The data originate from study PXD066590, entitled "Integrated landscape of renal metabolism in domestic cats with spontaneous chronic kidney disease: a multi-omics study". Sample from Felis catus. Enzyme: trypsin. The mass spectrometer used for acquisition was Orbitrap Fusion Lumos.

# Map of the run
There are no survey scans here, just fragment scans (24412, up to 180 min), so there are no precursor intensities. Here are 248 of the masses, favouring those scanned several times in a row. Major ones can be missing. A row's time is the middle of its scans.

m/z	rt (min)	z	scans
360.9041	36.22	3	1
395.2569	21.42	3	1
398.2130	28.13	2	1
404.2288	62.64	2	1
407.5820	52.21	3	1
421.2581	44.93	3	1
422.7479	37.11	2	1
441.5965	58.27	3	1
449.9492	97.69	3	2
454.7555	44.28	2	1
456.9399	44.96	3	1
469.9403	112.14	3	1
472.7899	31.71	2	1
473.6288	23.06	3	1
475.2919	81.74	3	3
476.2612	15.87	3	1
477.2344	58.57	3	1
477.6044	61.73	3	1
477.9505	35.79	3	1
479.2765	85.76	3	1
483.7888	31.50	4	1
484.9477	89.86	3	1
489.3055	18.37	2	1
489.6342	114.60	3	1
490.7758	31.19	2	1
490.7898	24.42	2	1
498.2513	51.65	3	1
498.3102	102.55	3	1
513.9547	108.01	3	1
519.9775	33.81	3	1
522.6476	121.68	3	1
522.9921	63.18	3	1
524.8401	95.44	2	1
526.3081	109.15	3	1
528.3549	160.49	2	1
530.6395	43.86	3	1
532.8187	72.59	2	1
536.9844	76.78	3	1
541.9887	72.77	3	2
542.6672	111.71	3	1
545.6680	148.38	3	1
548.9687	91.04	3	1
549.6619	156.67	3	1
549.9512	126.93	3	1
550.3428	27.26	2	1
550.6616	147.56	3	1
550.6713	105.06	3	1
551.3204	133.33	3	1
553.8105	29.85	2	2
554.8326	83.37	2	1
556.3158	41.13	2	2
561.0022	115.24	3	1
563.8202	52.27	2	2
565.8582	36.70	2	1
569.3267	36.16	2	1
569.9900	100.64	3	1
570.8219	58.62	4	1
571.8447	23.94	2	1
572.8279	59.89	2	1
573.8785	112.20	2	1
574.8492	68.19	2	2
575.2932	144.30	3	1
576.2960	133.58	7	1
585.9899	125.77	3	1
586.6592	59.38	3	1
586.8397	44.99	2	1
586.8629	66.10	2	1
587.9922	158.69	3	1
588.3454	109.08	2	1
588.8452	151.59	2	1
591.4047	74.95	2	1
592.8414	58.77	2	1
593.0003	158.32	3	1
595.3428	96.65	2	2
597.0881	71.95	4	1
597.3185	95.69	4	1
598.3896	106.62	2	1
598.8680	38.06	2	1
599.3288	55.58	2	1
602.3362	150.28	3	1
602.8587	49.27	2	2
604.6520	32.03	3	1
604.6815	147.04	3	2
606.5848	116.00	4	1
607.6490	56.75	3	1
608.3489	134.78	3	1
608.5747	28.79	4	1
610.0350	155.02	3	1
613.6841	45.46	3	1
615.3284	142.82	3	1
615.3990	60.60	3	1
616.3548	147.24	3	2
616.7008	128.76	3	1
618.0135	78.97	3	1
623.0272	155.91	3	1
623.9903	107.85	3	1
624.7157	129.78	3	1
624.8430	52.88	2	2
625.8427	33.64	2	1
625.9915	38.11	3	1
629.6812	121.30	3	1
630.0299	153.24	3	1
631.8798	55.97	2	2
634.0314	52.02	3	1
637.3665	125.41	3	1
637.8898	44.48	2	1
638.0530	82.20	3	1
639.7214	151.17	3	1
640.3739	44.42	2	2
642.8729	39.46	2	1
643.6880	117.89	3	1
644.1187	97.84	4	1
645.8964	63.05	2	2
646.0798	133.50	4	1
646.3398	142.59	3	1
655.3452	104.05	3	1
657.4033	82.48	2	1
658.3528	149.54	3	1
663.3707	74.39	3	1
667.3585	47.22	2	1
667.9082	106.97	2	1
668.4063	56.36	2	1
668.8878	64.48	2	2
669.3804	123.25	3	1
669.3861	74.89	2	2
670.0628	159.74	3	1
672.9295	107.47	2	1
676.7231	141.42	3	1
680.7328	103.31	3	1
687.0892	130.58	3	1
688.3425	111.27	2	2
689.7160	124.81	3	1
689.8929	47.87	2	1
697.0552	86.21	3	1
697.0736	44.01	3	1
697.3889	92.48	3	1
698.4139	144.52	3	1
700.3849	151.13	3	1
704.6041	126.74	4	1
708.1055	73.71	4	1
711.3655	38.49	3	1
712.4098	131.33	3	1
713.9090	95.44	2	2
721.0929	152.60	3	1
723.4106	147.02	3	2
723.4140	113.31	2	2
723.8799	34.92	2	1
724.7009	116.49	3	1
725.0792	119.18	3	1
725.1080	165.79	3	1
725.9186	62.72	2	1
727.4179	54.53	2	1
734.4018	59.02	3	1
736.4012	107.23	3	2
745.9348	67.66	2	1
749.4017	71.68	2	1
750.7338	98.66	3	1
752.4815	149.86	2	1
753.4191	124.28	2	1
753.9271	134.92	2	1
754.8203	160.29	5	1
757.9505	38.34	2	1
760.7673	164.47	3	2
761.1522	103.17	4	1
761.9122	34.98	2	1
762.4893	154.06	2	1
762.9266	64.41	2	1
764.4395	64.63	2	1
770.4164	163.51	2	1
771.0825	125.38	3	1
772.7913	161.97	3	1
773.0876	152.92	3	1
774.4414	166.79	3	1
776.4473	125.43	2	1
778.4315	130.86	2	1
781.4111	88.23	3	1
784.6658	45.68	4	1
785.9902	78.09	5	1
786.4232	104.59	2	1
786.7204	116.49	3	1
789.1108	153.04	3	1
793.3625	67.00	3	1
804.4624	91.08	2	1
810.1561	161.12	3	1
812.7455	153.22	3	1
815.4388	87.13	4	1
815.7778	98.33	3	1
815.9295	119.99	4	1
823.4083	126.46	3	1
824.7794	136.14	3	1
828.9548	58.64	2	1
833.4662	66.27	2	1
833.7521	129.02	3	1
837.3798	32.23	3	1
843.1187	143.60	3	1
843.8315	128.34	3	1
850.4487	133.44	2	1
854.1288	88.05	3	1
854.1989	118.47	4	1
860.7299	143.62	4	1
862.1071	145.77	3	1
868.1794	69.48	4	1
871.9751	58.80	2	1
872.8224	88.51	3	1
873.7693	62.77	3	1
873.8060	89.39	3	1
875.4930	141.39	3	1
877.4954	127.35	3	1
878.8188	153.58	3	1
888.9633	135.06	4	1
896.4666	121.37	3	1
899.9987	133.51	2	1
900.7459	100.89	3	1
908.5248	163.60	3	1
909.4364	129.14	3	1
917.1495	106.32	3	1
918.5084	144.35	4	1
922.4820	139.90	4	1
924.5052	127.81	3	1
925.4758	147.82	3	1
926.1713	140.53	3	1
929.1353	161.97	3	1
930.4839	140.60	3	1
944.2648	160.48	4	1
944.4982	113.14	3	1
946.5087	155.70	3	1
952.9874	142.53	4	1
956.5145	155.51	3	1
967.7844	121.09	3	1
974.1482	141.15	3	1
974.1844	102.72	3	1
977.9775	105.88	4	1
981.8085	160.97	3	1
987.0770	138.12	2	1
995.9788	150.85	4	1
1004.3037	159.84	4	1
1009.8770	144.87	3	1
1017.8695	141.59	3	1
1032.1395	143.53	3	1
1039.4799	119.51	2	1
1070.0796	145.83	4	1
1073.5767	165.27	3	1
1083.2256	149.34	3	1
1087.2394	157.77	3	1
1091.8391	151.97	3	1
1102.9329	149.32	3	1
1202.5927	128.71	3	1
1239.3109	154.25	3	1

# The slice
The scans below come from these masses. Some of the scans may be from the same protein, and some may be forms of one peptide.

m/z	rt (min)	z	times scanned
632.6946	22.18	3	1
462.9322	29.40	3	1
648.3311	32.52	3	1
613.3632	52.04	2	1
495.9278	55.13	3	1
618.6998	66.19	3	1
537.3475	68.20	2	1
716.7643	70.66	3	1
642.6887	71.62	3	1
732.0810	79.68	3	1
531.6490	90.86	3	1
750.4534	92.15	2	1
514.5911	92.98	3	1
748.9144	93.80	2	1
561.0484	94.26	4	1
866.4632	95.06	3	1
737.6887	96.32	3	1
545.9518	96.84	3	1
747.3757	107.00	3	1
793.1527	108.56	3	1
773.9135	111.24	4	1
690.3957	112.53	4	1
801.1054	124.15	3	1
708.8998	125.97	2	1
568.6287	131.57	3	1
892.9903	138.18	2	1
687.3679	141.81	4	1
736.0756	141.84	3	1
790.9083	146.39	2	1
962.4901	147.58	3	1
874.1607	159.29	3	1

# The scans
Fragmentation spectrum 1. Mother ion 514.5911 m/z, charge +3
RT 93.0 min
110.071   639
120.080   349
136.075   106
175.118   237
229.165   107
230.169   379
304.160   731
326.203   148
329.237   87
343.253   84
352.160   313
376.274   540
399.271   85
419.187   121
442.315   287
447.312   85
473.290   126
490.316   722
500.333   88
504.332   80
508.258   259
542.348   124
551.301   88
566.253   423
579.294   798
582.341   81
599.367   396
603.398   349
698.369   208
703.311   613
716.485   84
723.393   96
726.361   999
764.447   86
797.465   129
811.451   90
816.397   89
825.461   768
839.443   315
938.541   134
Matched peaks: {"imm. H": 110.07, "imm. F": 120.08, "imm. Y": 136.08, "y1": 175.12, "intact tag": 230.17, "y2": 304.16, "y5++": 352.16, "y3": 419.19, "b2": 508.26, "a3": 551.30, "y4": 566.25, "b3": 579.29, "a4": 698.37, "y5": 703.31, "b4": 726.36, "a5": 811.45, "y6": 816.40, "b5": 839.44}
Sequences that fit:
1. [TMT6plex]-DYAFIHFDER | 99%
Source protein: Synaptotagmin binding cytoplasmic RNA interacting protein (SYNCRIP, A0ABI7Y5X3)
Probable co-eluting peptide: [TMT6plex]-VVNGPEILNK[TMT6plex] [z=3] - y1 376.27, y2 490.32, b3 542.35, b4 599.37, y3 603.40, y4 716.49, b6 825.46, b7 938.54

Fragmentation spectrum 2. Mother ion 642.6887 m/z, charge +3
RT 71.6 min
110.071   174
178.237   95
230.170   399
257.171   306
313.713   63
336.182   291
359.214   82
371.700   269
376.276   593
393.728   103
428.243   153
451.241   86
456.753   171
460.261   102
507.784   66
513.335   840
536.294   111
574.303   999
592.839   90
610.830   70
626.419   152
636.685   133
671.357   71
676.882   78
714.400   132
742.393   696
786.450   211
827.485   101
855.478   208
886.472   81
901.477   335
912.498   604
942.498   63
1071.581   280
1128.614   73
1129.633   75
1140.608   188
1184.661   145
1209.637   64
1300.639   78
Matched peaks: {"imm. H": 110.07, "intact tag": 230.17, "y2++": 257.17, "y3++": 313.71, "b1": 359.21, "y1": 376.28, "y4++": 393.73, "y5++": 451.24, "b2": 460.26, "y6++": 507.78, "y2": 513.34, "y7++": 536.29, "b3": 574.30, "y8++": 592.84, "y3": 626.42, "precursor-H2O+++": 636.69, "b4": 671.36, "y10++": 676.88, "a5": 714.40, "b5": 742.39, "y4": 786.45, "a6": 827.49, "b6": 855.48, "y5": 901.48, "b7": 912.50, "y7": 1071.58, "b9": 1140.61, "y8": 1184.66, "b10": 1300.64}
Sequences that fit:
1. [TMT6plex]-ETNPALGIDC[Carbamidomethyl]LHK[TMT6plex] | 99%
Source protein: T-complex protein 1 subunit epsilon (CCT5, A0ABI7YZ56)

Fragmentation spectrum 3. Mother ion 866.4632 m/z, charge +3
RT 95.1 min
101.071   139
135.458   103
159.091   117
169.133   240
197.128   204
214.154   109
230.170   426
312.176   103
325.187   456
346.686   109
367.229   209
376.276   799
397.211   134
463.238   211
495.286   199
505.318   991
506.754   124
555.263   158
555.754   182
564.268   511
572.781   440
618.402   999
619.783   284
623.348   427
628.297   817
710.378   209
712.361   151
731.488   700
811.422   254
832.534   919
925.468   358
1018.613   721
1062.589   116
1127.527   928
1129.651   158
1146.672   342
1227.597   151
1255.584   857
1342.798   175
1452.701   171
Matched peaks: {"imm. Q": 101.07, "imm. W": 159.09, "internal PV-CO": 169.13, "internal PV": 197.13, "intact tag": 230.17, "b3++": 312.18, "internal QPV": 325.19, "b4-H2O++": 346.69, "b1": 367.23, "y1": 376.28, "b5-H2O++": 397.21, "b6++": 463.24, "b2": 495.29, "y2": 505.32, "b7++": 506.75, "b8-H2O++": 555.26, "b8-NH3++": 555.75, "b8++": 564.27, "y3": 618.40, "b9-NH3++": 619.78, "b3": 623.35, "b9++": 628.30, "b4": 710.38, "y4": 731.49, "b5": 811.42, "y5": 832.53, "b6": 925.47, "y6": 1018.61, "b8": 1127.53, "y7-NH3": 1129.65, "y7": 1146.67, "a9": 1227.60, "b9": 1255.58, "y9": 1342.80}
Sequences that fit:
1. [TMT6plex]-HQQSTNSDQPVQWTLLEK[TMT6plex] | 99%
Source protein: CD99 molecule (Xg blood group) (CD99, A0ABI7VVC1)

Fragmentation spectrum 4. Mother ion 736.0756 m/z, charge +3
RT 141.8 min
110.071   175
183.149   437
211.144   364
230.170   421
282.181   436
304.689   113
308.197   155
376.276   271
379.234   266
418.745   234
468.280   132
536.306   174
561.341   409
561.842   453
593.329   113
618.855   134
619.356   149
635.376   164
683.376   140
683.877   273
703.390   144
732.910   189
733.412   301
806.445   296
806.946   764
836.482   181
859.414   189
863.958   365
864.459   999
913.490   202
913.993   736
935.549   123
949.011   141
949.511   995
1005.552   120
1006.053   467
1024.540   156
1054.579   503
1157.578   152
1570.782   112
Matched peaks: {"imm. H": 110.07, "intact tag": 230.17, "b3++": 304.69, "b5++": 418.75, "b6++": 468.28, "b5": 836.48, "y7": 859.41, "b6": 935.55, "y10": 1157.58}
Sequences that fit:
1. [TMT6plex]-HQLVEVIGQLEESLPER isolated at M+1 | 60%
Source protein: IF rod domain-containing protein (SYNM, A0ABI7WH75), if the peptide is right

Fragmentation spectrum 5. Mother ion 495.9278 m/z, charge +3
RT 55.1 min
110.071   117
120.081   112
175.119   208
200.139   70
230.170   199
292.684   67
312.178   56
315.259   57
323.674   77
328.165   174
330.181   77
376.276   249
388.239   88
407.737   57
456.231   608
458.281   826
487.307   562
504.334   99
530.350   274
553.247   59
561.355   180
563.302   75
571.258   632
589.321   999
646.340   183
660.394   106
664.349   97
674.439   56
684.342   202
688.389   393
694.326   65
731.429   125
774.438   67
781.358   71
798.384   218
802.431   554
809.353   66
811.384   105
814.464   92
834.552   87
Matched peaks: {"imm. H": 110.07, "y1": 175.12, "intact tag": 230.17, "y2": 312.18, "a1": 315.26, "y4": 456.23, "b2": 458.28, "y5-H2O": 553.25, "y5": 571.26, "b3": 589.32, "a4": 660.39, "y6": 684.34, "b4": 688.39, "a5": 774.44, "y7-NH3": 781.36, "y7": 798.38, "b5": 802.43}
Sequences that fit:
1. [TMT6plex]-IDMVNIDGSHR | 99%
Source protein: EGF-like domain-containing protein (LRP2, A0ABI8A380)

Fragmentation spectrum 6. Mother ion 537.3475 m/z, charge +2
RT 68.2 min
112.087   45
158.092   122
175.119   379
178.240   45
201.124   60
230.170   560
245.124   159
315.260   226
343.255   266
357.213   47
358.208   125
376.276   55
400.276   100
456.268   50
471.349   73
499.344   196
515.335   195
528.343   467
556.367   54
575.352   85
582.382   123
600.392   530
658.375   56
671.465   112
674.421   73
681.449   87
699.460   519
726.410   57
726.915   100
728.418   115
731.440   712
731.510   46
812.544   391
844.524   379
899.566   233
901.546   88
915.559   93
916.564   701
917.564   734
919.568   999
Matched peaks: {"imm. R-NH3": 112.09, "y1-NH3": 158.09, "y1": 175.12, "internal VT": 201.12, "intact tag": 230.17, "y2-NH3": 245.12, "a1": 315.26, "b1": 343.26, "internal GVTV": 357.21, "y3-NH3": 358.21, "b2": 400.28, "a3": 471.35, "b3": 499.34, "precursor-H2O++": 528.34, "y5": 575.35, "b4-H2O": 582.38, "b4": 600.39, "a5": 671.47, "y6": 674.42, "b5-H2O": 681.45, "b5": 699.46, "y7": 731.44, "b6": 812.54}
Sequences that fit:
1. [TMT6plex]-LGVTVLSR | 99%
Source protein: Carbonyl reductase (NADPH) (CBR3, A0ABI8AHP1)

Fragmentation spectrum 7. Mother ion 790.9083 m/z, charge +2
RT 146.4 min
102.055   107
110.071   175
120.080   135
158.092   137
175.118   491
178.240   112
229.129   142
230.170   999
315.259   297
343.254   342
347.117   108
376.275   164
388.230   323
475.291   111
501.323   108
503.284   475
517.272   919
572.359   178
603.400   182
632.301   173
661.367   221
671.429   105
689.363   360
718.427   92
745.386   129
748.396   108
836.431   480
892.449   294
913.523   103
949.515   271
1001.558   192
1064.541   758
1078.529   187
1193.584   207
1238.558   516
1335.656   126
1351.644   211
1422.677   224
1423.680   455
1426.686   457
Matched peaks: {"imm. E": 102.06, "imm. F": 120.08, "y1-NH3": 158.09, "y1": 175.12, "y2-NH3": 229.13, "intact tag": 230.17, "a1": 315.26, "b1": 343.25, "internal C[Carbamidomethyl]W": 347.12, "y4": 388.23, "a2": 475.29, "b2": 503.28, "y5": 517.27, "y6": 632.30, "a3": 661.37, "b3": 689.36, "y7": 745.39, "b4": 836.43, "y8": 892.45, "b5": 949.52, "b6": 1064.54, "y9": 1078.53, "b7": 1193.58, "y10": 1238.56, "b9": 1335.66}
Sequences that fit:
1. [TMT6plex]-LC[Carbamidomethyl]WFLDEAAAR | 99%
Source protein: 6-phosphogluconolactonase (PGLS, A0ABI8AAY0)

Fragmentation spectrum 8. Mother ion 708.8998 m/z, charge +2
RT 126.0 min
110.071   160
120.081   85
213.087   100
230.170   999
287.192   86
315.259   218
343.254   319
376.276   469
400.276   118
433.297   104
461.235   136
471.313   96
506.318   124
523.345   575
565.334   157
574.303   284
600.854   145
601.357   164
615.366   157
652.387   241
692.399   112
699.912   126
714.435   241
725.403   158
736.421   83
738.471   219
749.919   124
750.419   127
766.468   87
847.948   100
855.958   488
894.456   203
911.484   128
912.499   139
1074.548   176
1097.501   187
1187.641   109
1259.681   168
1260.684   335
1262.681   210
Matched peaks: {"imm. F": 120.08, "intact tag": 230.17, "a1": 315.26, "b1": 343.25, "y1": 376.28, "b2": 506.32, "y2": 523.35, "b3": 692.40, "y4": 725.40, "b5": 894.46, "y5": 911.48, "y6": 1074.55}
Sequences that fit:
1. [TMT6plex]-IYWSDFK[TMT6plex] | 99%
Source protein: EGF-like domain-containing protein (LRP2, A0ABI8A380)

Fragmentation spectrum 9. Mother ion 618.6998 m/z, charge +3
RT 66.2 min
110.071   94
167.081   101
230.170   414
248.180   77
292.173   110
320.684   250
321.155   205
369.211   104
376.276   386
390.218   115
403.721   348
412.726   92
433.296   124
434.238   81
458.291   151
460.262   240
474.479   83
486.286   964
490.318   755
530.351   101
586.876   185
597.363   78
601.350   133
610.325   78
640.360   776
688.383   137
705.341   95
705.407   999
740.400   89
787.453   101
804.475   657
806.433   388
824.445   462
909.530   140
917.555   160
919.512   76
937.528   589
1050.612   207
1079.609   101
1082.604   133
Matched peaks: {"intact tag": 230.17, "y1": 376.28, "a3": 458.29, "b3": 486.29, "y2": 490.32, "internal PSLIVS": 597.36, "y3-NH3": 601.35, "b5": 640.36, "y4-NH3": 688.38, "y4": 705.41, "y5-NH3": 787.45, "y5": 804.48, "b7-H2O": 806.43, "b7": 824.45, "a8": 909.53, "y6": 917.56, "b8-H2O": 919.51, "b8": 937.53, "b9": 1050.61}
Sequences that fit:
1. [TMT6plex]-AGQPGPSLIVSQNK[TMT6plex] | 99%
Source protein: Solute carrier family 16 member 4 (SLC16A4, A0ABI7ZGA7)

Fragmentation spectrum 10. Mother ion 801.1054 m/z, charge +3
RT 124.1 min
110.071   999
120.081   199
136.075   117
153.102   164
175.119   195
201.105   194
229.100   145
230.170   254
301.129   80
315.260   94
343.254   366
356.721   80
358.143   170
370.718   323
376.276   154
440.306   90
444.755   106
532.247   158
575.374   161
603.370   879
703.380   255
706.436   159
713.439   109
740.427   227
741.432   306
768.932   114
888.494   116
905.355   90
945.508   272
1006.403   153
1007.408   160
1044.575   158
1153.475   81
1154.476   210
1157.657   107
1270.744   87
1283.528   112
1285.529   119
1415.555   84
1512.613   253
Matched peaks: {"imm. H": 110.07, "imm. Y": 136.08, "intact tag": 230.17, "y1": 376.28, "y4": 703.38, "b7": 945.51, "b8": 1044.58, "b9": 1157.66, "b10": 1270.74}
Sequences that fit:
1. [TMT6plex]-VTEGLTDVILYHQPDDK[TMT6plex] | 90%
Source protein: Synaptotagmin binding cytoplasmic RNA interacting protein (SYNCRIP, A0ABI7Y5X3)
Probable co-eluting peptide: [TMT6plex]-IPYHFPMEFTEEDNQDR [z=3] - y1 175.12, b2 440.31, y4 532.25, b3 603.37, b4 740.43, y7 905.36, y8 1006.40, y9 1153.48

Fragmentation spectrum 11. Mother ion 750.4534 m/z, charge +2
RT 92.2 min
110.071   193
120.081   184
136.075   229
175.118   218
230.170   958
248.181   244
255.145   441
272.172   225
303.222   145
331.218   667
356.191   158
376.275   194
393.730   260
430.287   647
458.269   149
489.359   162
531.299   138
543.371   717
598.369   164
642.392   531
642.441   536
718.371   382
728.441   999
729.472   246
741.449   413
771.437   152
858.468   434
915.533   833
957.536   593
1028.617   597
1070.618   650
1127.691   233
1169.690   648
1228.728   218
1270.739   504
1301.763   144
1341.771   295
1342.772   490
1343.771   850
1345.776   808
Matched peaks: {"y1": 175.12, "intact tag": 230.17, "y2-NH3": 255.15, "y2": 272.17, "a1": 303.22, "b1": 331.22, "y3-NH3": 356.19, "b2": 430.29, "b3": 543.37, "y6": 642.39, "b4": 642.44, "b5": 729.47, "precursor-H2O++": 741.45, "y7": 771.44, "y8": 858.47, "b7": 915.53, "y9": 957.54, "b8": 1028.62, "y10": 1070.62, "b9": 1127.69, "y11": 1169.69, "b10": 1228.73}
Sequences that fit:
1. [TMT6plex]-TVLVSEGIVTPR | 99%
Source protein: EGF-like domain-containing protein (LRP2, A0ABI8A380)

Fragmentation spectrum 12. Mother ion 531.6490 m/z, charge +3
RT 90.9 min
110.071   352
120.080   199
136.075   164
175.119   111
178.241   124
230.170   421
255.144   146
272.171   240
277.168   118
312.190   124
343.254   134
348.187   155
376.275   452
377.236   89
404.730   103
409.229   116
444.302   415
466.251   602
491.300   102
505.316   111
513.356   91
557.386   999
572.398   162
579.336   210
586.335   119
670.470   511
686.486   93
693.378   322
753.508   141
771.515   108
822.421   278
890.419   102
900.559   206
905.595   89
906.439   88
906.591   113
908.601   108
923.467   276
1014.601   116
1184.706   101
Matched peaks: {"imm. H": 110.07, "y1": 175.12, "intact tag": 230.17, "y2-NH3": 255.14, "y2": 272.17, "b1": 343.25, "y3": 409.23, "b2": 444.30, "y4": 466.25, "b3": 557.39, "y5": 579.34, "b4": 670.47, "y6": 693.38, "b5-H2O": 753.51, "b5": 771.52, "y7": 822.42, "b6": 900.56, "y8-NH3": 906.44, "y8": 923.47, "b7": 1014.60, "b9": 1184.71}
Sequences that fit:
1. [TMT6plex]-ITLITENLGHPR | 99%
Source protein: EGF-like domain-containing protein (LRP2, A0ABI8A380)

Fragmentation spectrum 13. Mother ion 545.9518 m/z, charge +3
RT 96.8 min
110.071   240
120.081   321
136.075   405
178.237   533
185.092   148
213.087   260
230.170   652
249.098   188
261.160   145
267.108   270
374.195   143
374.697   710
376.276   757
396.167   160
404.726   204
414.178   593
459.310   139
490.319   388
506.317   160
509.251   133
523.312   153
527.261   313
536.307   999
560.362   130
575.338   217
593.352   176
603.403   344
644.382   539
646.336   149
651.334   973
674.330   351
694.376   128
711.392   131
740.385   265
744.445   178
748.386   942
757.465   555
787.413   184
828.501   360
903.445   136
Matched peaks: {"imm. H": 110.07, "imm. F": 120.08, "internal PD-CO": 185.09, "internal PD": 213.09, "intact tag": 230.17, "b2-H2O": 249.10, "internal FL": 261.16, "b2": 267.11, "y4++": 374.70, "y1": 376.28, "b3-H2O": 396.17, "b3": 414.18, "b4-H2O": 509.25, "b4": 527.26, "y2": 536.31, "a5": 646.34, "y3": 651.33, "b5": 674.33, "y4": 748.39, "b6": 787.41}
Sequences that fit:
1. EHFLFLTPDC[Carbamidomethyl]K[TMT6plex] | 99%
Source protein: Cystatin kininogen-type domain-containing protein (KNG1, A0ABI7ZEX4)

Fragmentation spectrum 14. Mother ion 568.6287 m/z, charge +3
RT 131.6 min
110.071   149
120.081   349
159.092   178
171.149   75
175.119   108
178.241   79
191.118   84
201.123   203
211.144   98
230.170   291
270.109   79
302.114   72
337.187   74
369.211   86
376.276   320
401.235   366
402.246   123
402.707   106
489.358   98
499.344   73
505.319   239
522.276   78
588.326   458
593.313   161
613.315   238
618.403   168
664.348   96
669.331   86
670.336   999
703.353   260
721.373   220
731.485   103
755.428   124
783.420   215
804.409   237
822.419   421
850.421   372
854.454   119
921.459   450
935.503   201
Matched peaks: {"imm. F": 120.08, "imm. W": 159.09, "y1": 175.12, "intact tag": 230.17, "internal PDG": 270.11, "internal DW": 302.11, "b2": 401.24, "y3": 402.25, "y4": 588.33, "b4": 613.32, "b5": 670.34, "y5": 703.35, "a6": 755.43, "b6": 783.42, "y6": 850.42, "b7": 854.45, "y7": 921.46}
Sequences that fit:
1. [TMT6plex]-GNPDGIAFDWINR | 99%
Source protein: EGF-like domain-containing protein (LRP2, A0ABI8A380)

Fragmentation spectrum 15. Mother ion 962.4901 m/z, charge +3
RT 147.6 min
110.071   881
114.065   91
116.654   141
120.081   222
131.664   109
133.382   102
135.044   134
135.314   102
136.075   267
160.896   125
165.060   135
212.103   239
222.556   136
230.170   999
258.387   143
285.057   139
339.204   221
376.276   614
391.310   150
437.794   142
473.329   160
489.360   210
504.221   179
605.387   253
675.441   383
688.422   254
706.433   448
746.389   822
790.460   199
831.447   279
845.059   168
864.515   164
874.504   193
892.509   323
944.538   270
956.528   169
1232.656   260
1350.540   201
Matched peaks: {"imm. H": 110.07, "imm. F": 120.08, "imm. Y": 136.08, "internal PN": 212.10, "intact tag": 230.17, "y1": 376.28, "y2": 489.36, "b3": 605.39, "y3": 675.44, "b4-H2O": 688.42, "b4": 706.43, "y4": 790.46, "a5": 864.52, "b5-H2O": 874.50, "b5": 892.51, "b8": 1232.66}
Sequences that fit:
1. [TMT6plex]-VYITWPNEHYSEFEADWLK[TMT6plex] | 90%
Source protein: gamma-butyrobetaine dioxygenase (BBOX1, A0ABI7XT10)

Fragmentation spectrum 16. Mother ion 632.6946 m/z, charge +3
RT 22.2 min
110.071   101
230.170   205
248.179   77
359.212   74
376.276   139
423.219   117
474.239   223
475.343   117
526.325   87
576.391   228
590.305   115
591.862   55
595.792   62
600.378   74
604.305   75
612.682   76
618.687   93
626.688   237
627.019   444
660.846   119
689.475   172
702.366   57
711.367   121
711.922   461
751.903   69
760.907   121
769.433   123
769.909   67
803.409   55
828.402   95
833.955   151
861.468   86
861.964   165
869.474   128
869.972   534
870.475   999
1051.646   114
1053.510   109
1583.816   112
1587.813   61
Matched peaks: {"imm. H": 110.07, "intact tag": 230.17, "b1": 359.21, "y1": 376.28, "b5++": 423.22, "b2": 474.24, "y2": 475.34, "y8++": 526.33, "y3": 576.39, "b9-NH3++": 595.79, "b9++": 604.31, "precursor-H2O+++": 626.69, "precursor-NH3+++": 627.02, "b10++": 660.85, "y4": 689.48, "b11-H2O++": 702.37, "b11++": 711.37, "y11++": 711.92, "b12-H2O++": 751.90, "b12++": 760.91, "y12++": 769.43, "b5-NH3": 828.40, "y8": 1051.65, "b8-NH3": 1053.51}
Sequences that fit:
1. [TMT6plex]-EDSQRPGAHLTVK[TMT6plex] | 99%
Source protein: RRM domain-containing protein (HNRNPA1, A0ABI7ZTH1)

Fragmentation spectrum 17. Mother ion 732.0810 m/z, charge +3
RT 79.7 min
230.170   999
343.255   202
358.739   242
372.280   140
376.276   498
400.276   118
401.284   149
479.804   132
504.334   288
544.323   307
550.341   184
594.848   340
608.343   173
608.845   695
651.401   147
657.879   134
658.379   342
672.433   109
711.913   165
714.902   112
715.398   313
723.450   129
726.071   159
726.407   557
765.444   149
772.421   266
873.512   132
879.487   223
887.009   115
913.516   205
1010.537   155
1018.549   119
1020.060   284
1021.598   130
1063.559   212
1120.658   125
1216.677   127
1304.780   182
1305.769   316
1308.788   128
Matched peaks: {"intact tag": 230.17, "b2++": 358.74, "y1": 376.28, "b4++": 479.80, "y2": 504.33, "b5++": 544.32, "b6++": 608.85, "y3": 651.40, "b7++": 658.38, "b8++": 715.40, "precursor-H2O+++": 726.07, "precursor-NH3+++": 726.41, "y4": 765.44, "b9++": 772.42, "y5": 879.49, "b6": 1216.68}
Sequences that fit:
1. [TMT6plex]-K[TMT6plex]ELEEEVNNFQK[TMT6plex] | 99%
Source protein: Septin 11 (SEPTIN11, A0ABI8A0Q8)

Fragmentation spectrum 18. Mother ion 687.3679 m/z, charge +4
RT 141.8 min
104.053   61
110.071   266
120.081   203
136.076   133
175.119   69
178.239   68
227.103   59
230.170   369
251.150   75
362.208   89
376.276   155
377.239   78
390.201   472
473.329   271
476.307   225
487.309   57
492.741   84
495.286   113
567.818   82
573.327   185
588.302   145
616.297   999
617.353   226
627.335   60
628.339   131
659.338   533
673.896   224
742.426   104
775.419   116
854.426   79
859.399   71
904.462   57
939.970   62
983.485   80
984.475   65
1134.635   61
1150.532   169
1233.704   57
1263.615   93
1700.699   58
Matched peaks: {"imm. M": 104.05, "imm. H": 110.07, "imm. F": 120.08, "y1": 175.12, "intact tag": 230.17, "b1": 377.24, "b2": 476.31, "y10+++": 495.29, "y7++": 567.82, "y8++": 617.35, "y9++": 673.90, "y10++": 742.43, "b5": 775.42, "b6": 904.46, "y7": 1134.64, "b8": 1150.53, "y8": 1233.70, "b9": 1263.62}
Sequences that fit:
1. [TMT6plex]-FVPSDEMDLHLVMC[Carbamidomethyl]LTK[TMT6plex]PR | 99%
Source protein: RING-type E3 ubiquitin transferase (ZNRF2, A0ABI7Y6F9)

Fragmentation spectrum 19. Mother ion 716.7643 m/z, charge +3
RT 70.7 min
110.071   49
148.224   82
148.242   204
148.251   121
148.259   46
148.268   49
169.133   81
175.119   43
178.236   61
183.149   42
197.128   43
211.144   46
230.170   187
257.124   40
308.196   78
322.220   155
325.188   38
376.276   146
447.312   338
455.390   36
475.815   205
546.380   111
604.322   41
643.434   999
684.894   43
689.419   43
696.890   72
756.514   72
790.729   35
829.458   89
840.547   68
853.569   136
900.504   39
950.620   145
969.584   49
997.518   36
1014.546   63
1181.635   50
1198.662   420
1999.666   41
Matched peaks: {"internal PV-CO": 169.13, "internal PI-CO": 183.15, "internal PV": 197.13, "internal PI": 211.14, "intact tag": 230.17, "internal ANA": 257.12, "internal PPI": 308.20, "y4++": 322.22, "y1": 376.28, "y2": 447.31, "y7++": 475.82, "y3": 546.38, "y4": 643.43, "b11++": 696.89, "y5": 756.51, "b6": 840.55, "y6": 853.57, "y7": 950.62, "b7": 969.58, "b9-NH3": 1181.64, "b9": 1198.66}
Sequences that fit:
1. IANALK[TMT6plex]ENDPPIPVAK[TMT6plex] | 99%
Source protein: Protein disulfide-isomerase (PDIA4, A0ABI8A4T8)

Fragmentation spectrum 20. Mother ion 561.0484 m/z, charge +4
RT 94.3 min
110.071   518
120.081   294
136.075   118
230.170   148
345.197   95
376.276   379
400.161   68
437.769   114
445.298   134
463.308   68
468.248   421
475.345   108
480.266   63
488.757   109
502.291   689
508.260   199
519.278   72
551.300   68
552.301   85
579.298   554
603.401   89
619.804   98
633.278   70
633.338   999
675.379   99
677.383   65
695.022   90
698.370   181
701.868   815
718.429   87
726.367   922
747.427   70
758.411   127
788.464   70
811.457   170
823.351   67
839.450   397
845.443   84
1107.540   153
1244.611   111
Relative to scan 1, the neutral mass is about 699.41 Da heavier. The peaks in common include that scan's b2, b3, b4 and b5. Shifted by that mass, divided by the ion's charge: scan 1's y5++ to 701.87 (y10++ here).
Matched peaks: {"imm. H": 110.07, "imm. F": 120.08, "imm. Y": 136.08, "intact tag": 230.17, "b1": 345.20, "y1": 376.28, "internal HFD": 400.16, "y6++": 437.77, "y10+++": 468.25, "y2": 475.35, "a2": 480.27, "b6++": 488.76, "y7++": 502.29, "b2": 508.26, "a3": 551.30, "b3": 579.30, "y4": 603.40, "b8++": 619.80, "y9++": 633.34, "a4": 698.37, "y10++": 701.87, "y5": 718.43, "b4": 726.37, "y11++": 758.41, "a5": 811.46, "b5": 839.45}
Sequences that fit:
1. [TMT6plex]-DYAFIHFDERDGAVK[TMT6plex] | 99%
Source protein: Synaptotagmin binding cytoplasmic RNA interacting protein (SYNCRIP, A0ABI7Y5X3)

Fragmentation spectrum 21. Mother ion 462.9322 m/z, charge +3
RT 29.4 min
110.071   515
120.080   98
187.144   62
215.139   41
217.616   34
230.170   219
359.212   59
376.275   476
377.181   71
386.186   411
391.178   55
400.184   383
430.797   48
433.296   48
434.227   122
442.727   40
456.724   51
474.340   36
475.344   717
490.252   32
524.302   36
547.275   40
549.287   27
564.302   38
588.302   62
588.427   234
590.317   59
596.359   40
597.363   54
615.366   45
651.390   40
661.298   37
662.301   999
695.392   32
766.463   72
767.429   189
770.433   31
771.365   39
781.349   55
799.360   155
Matched peaks: {"imm. H": 110.07, "intact tag": 230.17, "b1": 359.21, "y1": 376.28, "b5-H2O++": 391.18, "b5++": 400.18, "b6++": 456.72, "y2": 475.34, "b2": 490.25, "b3": 547.28, "y3": 588.43, "b4": 662.30, "a5": 771.37, "b5-H2O": 781.35, "b5": 799.36}
Sequences that fit:
1. [TMT6plex]-EMGDHLVK[TMT6plex] | 99%
Source protein: 4-hydroxyphenylpyruvate dioxygenase (HPD, A0ABI7Z1G3)

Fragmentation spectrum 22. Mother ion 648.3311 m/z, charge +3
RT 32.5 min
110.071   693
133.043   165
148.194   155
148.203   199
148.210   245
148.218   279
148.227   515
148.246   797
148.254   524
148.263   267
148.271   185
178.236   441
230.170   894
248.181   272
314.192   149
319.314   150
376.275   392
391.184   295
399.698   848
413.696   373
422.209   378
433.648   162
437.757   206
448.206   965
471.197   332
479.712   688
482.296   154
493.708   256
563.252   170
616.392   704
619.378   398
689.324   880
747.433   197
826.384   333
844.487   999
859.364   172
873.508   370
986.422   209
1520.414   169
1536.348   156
Matched peaks: {"imm. H": 110.07, "imm. C(cam)": 133.04, "intact tag": 230.17, "y1": 376.28, "b5++": 413.70, "b6++": 493.71, "y3": 619.38, "b4": 689.32, "y4": 747.43, "b5": 826.38, "y5": 844.49, "b6": 986.42}
Sequences that fit:
1. [TMT6plex]-C[Carbamidomethyl]ANNHC[Carbamidomethyl]IPQGWK[TMT6plex] | 99%
Source protein: EGF-like domain-containing protein (LRP2, A0ABI8A380)

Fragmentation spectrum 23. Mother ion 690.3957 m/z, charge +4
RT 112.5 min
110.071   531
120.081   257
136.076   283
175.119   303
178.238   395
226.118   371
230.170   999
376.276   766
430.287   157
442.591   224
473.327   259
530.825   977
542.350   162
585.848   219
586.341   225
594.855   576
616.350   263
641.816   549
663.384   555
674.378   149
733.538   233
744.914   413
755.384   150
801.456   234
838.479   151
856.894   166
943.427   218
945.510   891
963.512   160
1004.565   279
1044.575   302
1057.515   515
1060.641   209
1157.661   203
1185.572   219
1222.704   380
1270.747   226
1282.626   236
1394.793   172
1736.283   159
Relative to scan 10, the neutral mass is about 357.26 Da heavier. Shared peaks include scan 10's b7, b8, b9, b10 and y1. Shifted by that mass: that scan's y4 to 1060.64 (y5 here).
Matched peaks: {"imm. H": 110.07, "imm. Y": 136.08, "internal QP": 226.12, "intact tag": 230.17, "y1": 376.28, "b2": 430.29, "y7+++": 442.59, "y5++": 530.83, "y6-H2O++": 585.85, "y6-NH3++": 586.34, "y6++": 594.86, "b4": 616.35, "y7++": 663.38, "y2": 733.54, "y8++": 744.91, "y9++": 801.46, "b7": 945.51, "b8": 1044.58, "y5": 1060.64, "b9": 1157.66, "b10": 1270.75}
Sequences that fit:
1. [TMT6plex]-VTEGLTDVILYHQPDDK[TMT6plex]K[TMT6plex] | 99%
Source protein: Synaptotagmin binding cytoplasmic RNA interacting protein (SYNCRIP, A0ABI7Y5X3)

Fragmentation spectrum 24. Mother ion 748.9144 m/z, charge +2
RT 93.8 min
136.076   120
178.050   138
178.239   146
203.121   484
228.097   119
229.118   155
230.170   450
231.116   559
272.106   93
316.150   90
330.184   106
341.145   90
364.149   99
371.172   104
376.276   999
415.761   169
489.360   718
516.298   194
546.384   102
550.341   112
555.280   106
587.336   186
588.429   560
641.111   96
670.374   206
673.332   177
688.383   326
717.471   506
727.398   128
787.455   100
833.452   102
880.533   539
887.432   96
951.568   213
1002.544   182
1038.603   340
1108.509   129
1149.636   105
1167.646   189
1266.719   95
Matched peaks: {"imm. Y": 136.08, "a2": 203.12, "internal VE": 229.12, "intact tag": 230.17, "b2": 231.12, "internal VES": 316.15, "b3": 330.18, "internal AYE": 364.15, "y1": 376.28, "y2": 489.36, "y3": 588.43, "y4": 717.47, "y5": 880.53, "y6": 951.57, "y7": 1038.60, "y8-H2O": 1149.64, "y8": 1167.65, "y9": 1266.72}
Sequences that fit:
1. MVVESAYEVIK[TMT6plex] | 99%
Source protein: L-lactate dehydrogenase (LDHB, A0ABI7YQD8)

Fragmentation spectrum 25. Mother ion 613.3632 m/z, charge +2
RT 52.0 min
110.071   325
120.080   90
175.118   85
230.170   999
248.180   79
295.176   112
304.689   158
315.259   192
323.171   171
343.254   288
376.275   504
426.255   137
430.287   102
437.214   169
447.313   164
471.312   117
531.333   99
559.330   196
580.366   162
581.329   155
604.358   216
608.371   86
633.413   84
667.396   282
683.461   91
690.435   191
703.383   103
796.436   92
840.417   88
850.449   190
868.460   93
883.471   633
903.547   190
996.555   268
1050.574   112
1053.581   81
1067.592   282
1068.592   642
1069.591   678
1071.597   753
Matched peaks: {"imm. F": 120.08, "intact tag": 230.17, "a1": 315.26, "b1": 343.25, "y1": 376.28, "b2": 430.29, "a3": 531.33, "b3": 559.33, "y3": 580.37, "precursor-H2O++": 604.36, "y4": 667.40, "b5": 703.38, "y5": 796.44, "b6": 850.45, "y6": 883.47}
Sequences that fit:
1. [TMT6plex]-LSESGFK[TMT6plex] | 99%
Source protein: Fibronectin (FN1, A0ABI7ZUC0)

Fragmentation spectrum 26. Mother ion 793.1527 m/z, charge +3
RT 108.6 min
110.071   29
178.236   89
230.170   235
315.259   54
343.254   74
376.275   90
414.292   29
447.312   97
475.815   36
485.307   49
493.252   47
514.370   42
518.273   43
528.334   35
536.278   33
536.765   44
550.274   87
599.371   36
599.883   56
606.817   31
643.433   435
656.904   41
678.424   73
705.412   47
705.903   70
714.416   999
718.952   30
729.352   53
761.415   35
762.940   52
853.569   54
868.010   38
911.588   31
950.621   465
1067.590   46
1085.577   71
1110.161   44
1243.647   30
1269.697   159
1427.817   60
Compared with scan 19, this peptide measures about 229.17 Da heavier. Shared peaks include that scan's y1, y2, y4, y6, y7 and y7++. Moved by the same mass: that scan's b9 to 1427.82.
Matched peaks: {"intact tag": 230.17, "a1": 315.26, "b1": 343.25, "y1": 376.28, "b2": 414.29, "y2": 447.31, "y7++": 475.82, "b3": 528.33, "b4": 599.37, "b7++": 599.88, "y4": 643.43, "b8++": 656.90, "b9-H2O++": 705.41, "b9-NH3++": 705.90, "b9++": 714.42, "b10++": 762.94, "y6": 853.57, "b12++": 868.01, "y7": 950.62, "b9": 1427.82}
Sequences that fit:
1. [TMT6plex]-IANALK[TMT6plex]ENDPPIPVAK[TMT6plex] | 99%
Source protein: Protein disulfide-isomerase (PDIA4, A0ABI8A4T8)

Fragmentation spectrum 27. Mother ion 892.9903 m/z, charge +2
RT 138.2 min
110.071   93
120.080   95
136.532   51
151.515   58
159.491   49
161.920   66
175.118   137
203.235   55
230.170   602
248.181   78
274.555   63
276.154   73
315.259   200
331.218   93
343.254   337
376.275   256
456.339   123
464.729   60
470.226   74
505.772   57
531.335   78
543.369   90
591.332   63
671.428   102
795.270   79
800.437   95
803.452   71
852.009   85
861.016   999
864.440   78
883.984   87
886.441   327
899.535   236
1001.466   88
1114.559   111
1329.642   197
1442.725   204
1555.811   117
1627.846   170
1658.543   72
Matched peaks: {"imm. F": 120.08, "y1": 175.12, "intact tag": 230.17, "a1": 315.26, "b1": 343.25, "b2": 456.34, "b3": 543.37, "b4": 671.43, "precursor-H2O++": 883.98, "y7": 886.44, "b6": 899.54, "y8": 1001.47, "y9": 1114.56, "y11": 1329.64, "y12": 1442.73}
Sequences that fit:
1. [TMT6plex]-IISQLDYSNFSIR | 99%
Source protein: acylphosphatase (ACYP2, A0ABI7VRA8)

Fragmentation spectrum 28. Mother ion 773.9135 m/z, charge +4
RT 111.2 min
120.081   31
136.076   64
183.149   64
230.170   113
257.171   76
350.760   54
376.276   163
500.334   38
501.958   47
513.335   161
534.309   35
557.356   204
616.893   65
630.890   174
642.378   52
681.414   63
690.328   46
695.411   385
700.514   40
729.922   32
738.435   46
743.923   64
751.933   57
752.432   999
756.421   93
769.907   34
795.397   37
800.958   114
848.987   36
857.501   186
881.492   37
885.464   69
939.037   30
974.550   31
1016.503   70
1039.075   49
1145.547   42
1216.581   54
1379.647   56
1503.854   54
Matched peaks: {"imm. F": 120.08, "imm. Y": 136.08, "intact tag": 230.17, "y2++": 257.17, "b2++": 350.76, "y1": 376.28, "b5++": 500.33, "y2": 513.34, "b6++": 557.36, "b7++": 630.89, "y3": 642.38, "y9++": 690.33, "b8++": 695.41, "b2": 700.51, "b9-NH3++": 743.92, "b9++": 752.43, "y4": 756.42, "y11++": 795.40, "b10++": 800.96, "b11-NH3++": 848.99, "b11++": 857.50, "y5": 885.46, "b12++": 939.04, "b13++": 974.55, "y6": 1016.50, "b14++": 1039.08, "y7": 1145.55, "y8": 1216.58, "y9": 1379.65, "b9": 1503.85}
Sequences that fit:
1. [TMT6plex]-LK[TMT6plex]PTTNFENPIYAEMENEHK[TMT6plex] | 99%
Source protein: EGF-like domain-containing protein (LRP2, A0ABI8A380)

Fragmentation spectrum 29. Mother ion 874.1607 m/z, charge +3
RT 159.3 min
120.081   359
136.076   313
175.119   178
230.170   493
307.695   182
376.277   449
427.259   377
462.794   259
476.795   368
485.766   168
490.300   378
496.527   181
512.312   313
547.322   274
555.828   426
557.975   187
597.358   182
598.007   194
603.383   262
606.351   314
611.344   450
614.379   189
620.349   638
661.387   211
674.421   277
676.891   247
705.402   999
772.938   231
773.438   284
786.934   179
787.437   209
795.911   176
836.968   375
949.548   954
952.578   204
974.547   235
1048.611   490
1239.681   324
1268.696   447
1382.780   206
Matched peaks: {"imm. F": 120.08, "imm. Y": 136.08, "y1": 175.12, "intact tag": 230.17, "b3++": 307.70, "b6++": 427.26, "b7++": 476.80, "y4": 490.30, "b8++": 512.31, "b9++": 555.83, "b3-NH3": 597.36, "y5": 603.38, "b10-H2O++": 611.34, "b3": 614.38, "b10++": 620.35, "y6": 674.42, "b11++": 676.89, "b12++": 705.40, "b13++": 786.93, "b13++ isotope": 787.44, "y8": 949.55, "b7": 952.58, "y9": 1048.61, "b10": 1239.68, "y11": 1268.70}
Sequences that fit:
1. [TMT6plex]-LRDPAAVASELGYVFQAITLTR | 99%
Source protein: Uroporphyrinogen decarboxylase (UROD, A0ABI7ZV93)

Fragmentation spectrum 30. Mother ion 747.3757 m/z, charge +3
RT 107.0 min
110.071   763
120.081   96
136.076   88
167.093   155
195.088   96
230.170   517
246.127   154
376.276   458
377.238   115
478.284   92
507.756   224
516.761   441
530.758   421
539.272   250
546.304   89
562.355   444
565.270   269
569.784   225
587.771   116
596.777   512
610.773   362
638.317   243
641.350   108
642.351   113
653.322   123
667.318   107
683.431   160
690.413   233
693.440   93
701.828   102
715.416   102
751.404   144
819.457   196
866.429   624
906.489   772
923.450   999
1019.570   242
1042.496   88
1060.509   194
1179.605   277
Matched peaks: {"imm. H": 110.07, "imm. F": 120.08, "internal GH-CO": 167.09, "internal GH": 195.09, "intact tag": 230.17, "y1": 376.28, "b1": 377.24, "b2": 478.28, "b7++": 530.76, "y2": 562.36, "b8++": 610.77, "b3": 638.32, "b9++": 667.32, "y3": 690.41, "b10-H2O++": 701.83, "b4": 751.40, "y4": 819.46, "b5": 866.43, "y5": 906.49, "b6": 923.45, "y6": 1019.57, "b7-H2O": 1042.50, "b7": 1060.51, "y7": 1179.61}
Sequences that fit:
1. [TMT6plex]-FTC[Carbamidomethyl]LN[Deamidated]GHC[Carbamidomethyl]ISEQWK[TMT6plex] isolated at M+1 | 90%
Source protein: EGF-like domain-containing protein (LRP2, A0ABI8A380)

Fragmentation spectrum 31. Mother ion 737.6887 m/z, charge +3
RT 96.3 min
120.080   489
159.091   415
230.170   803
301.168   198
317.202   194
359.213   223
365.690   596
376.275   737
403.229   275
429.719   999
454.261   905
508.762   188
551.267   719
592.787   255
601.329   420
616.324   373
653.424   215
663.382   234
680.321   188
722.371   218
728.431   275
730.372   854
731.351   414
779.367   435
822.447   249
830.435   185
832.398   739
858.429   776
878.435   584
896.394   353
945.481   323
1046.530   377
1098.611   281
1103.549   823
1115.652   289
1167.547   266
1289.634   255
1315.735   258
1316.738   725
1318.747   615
Matched peaks: {"imm. F": 120.08, "imm. W": 159.09, "intact tag": 230.17, "b3++": 301.17, "b1": 317.20, "b4++": 365.69, "b5++": 429.72, "b2": 454.26, "b7++": 551.27, "b8-H2O++": 592.79, "b3": 601.33, "y5-CH4SO": 616.32, "y5": 680.32, "b4": 730.37, "y6-CH4SO": 731.35, "a5": 830.44, "y7-CH4SO": 832.40, "b5": 858.43, "y7": 896.39, "y8-CH4SO": 945.48, "y9-CH4SO": 1046.53, "y10-CH4SO": 1103.55, "y10": 1167.55, "y11-CH4SO": 1289.63}
Sequences that fit:
1. [TMT6plex]-SHFEQWGTLTDC[Carbamidomethyl]VVM[Oxidation]R | 70%
2. [TMT6plex]-SHFEQWGTITDC[Carbamidomethyl]VVM[Oxidation]R | 25%
I/L variants: identical fragment masses.
Source protein: RRM domain-containing protein (HNRNPA1, A0ABI7ZTH1)

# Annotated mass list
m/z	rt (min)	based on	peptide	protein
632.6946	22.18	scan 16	[TMT6plex]-EDSQRPGAHLTVK[TMT6plex]	HNRNPA1
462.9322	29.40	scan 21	[TMT6plex]-EMGDHLVK[TMT6plex]	HPD
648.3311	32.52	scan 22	[TMT6plex]-C[Carbamidomethyl]ANNHC[Carbamidomethyl]IPQGWK[TMT6plex]	LRP2
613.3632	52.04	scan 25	[TMT6plex]-LSESGFK[TMT6plex]	FN1
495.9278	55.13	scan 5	[TMT6plex]-IDMVNIDGSHR	LRP2
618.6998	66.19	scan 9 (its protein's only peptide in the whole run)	[TMT6plex]-AGQPGPSLIVSQNK[TMT6plex]	SLC16A4 (rests on one peptide)
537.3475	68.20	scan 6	[TMT6plex]-LGVTVLSR	CBR3
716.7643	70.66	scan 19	IANALK[TMT6plex]ENDPPIPVAK[TMT6plex]	PDIA4
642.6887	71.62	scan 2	[TMT6plex]-ETNPALGIDC[Carbamidomethyl]LHK[TMT6plex]	CCT5
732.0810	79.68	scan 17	[TMT6plex]-K[TMT6plex]ELEEEVNNFQK[TMT6plex]	SEPTIN11
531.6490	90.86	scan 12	[TMT6plex]-ITLITENLGHPR	LRP2
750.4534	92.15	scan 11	[TMT6plex]-TVLVSEGIVTPR	LRP2
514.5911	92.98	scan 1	[TMT6plex]-DYAFIHFDER	SYNCRIP
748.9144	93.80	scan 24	MVVESAYEVIK[TMT6plex]	LDHB
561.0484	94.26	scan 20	[TMT6plex]-DYAFIHFDERDGAVK[TMT6plex]	SYNCRIP
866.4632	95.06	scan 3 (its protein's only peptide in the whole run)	[TMT6plex]-HQQSTNSDQPVQWTLLEK[TMT6plex]	CD99 (rests on one peptide)
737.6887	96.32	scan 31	[TMT6plex]-SHFEQWGTLTDC[Carbamidomethyl]VVM[Oxidation]R (I or L uncertain)	HNRNPA1
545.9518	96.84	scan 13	EHFLFLTPDC[Carbamidomethyl]K[TMT6plex]	KNG1
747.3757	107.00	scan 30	[TMT6plex]-FTC[Carbamidomethyl]LN[Deamidated]GHC[Carbamidomethyl]ISEQWK[TMT6plex] isolated at M+1	LRP2
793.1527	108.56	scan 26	[TMT6plex]-IANALK[TMT6plex]ENDPPIPVAK[TMT6plex]	PDIA4
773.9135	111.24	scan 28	[TMT6plex]-LK[TMT6plex]PTTNFENPIYAEMENEHK[TMT6plex]	LRP2
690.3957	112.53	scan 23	[TMT6plex]-VTEGLTDVILYHQPDDK[TMT6plex]K[TMT6plex]	SYNCRIP
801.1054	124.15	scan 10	[TMT6plex]-VTEGLTDVILYHQPDDK[TMT6plex]	SYNCRIP
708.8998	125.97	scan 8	[TMT6plex]-IYWSDFK[TMT6plex]	LRP2
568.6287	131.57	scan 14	[TMT6plex]-GNPDGIAFDWINR	LRP2
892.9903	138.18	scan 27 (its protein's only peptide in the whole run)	[TMT6plex]-IISQLDYSNFSIR	ACYP2 (rests on one peptide)
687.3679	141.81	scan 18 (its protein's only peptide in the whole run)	[TMT6plex]-FVPSDEMDLHLVMC[Carbamidomethyl]LTK[TMT6plex]PR	ZNRF2 (rests on one peptide)
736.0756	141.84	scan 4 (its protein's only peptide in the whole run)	[TMT6plex]-HQLVEVIGQLEESLPER isolated at M+1 (uncertain)	SYNM, if the peptide is right (rests on one peptide)
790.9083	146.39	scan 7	[TMT6plex]-LC[Carbamidomethyl]WFLDEAAAR	PGLS
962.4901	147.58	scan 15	[TMT6plex]-VYITWPNEHYSEFEADWLK[TMT6plex]	BBOX1
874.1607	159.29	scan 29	[TMT6plex]-LRDPAAVASELGYVFQAITLTR	UROD

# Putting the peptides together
- Scans 1, 10, 20 and 23: 4 peptides of Synaptotagmin binding cytoplasmic RNA interacting protein (SYNCRIP, A0ABI7Y5X3). These scans cover residues 278-295 and 384-398 of its 574 residues.
- Scans 5, 8, 11, 12, 14, 22, 28 and 30: 8 peptides of EGF-like domain-containing protein (LRP2, A0ABI8A380). These scans cover residues 489-511, 2227-2238, 2467-2479, 2705-2718, 3642-3653, 4242-4248 and 4585-4604 of its 4651 residues.
- Scans 16 and 31: 2 peptides of RRM domain-containing protein (HNRNPA1, A0ABI7ZTH1). These scans cover residues 32-47 and 93-105 of its 373 residues.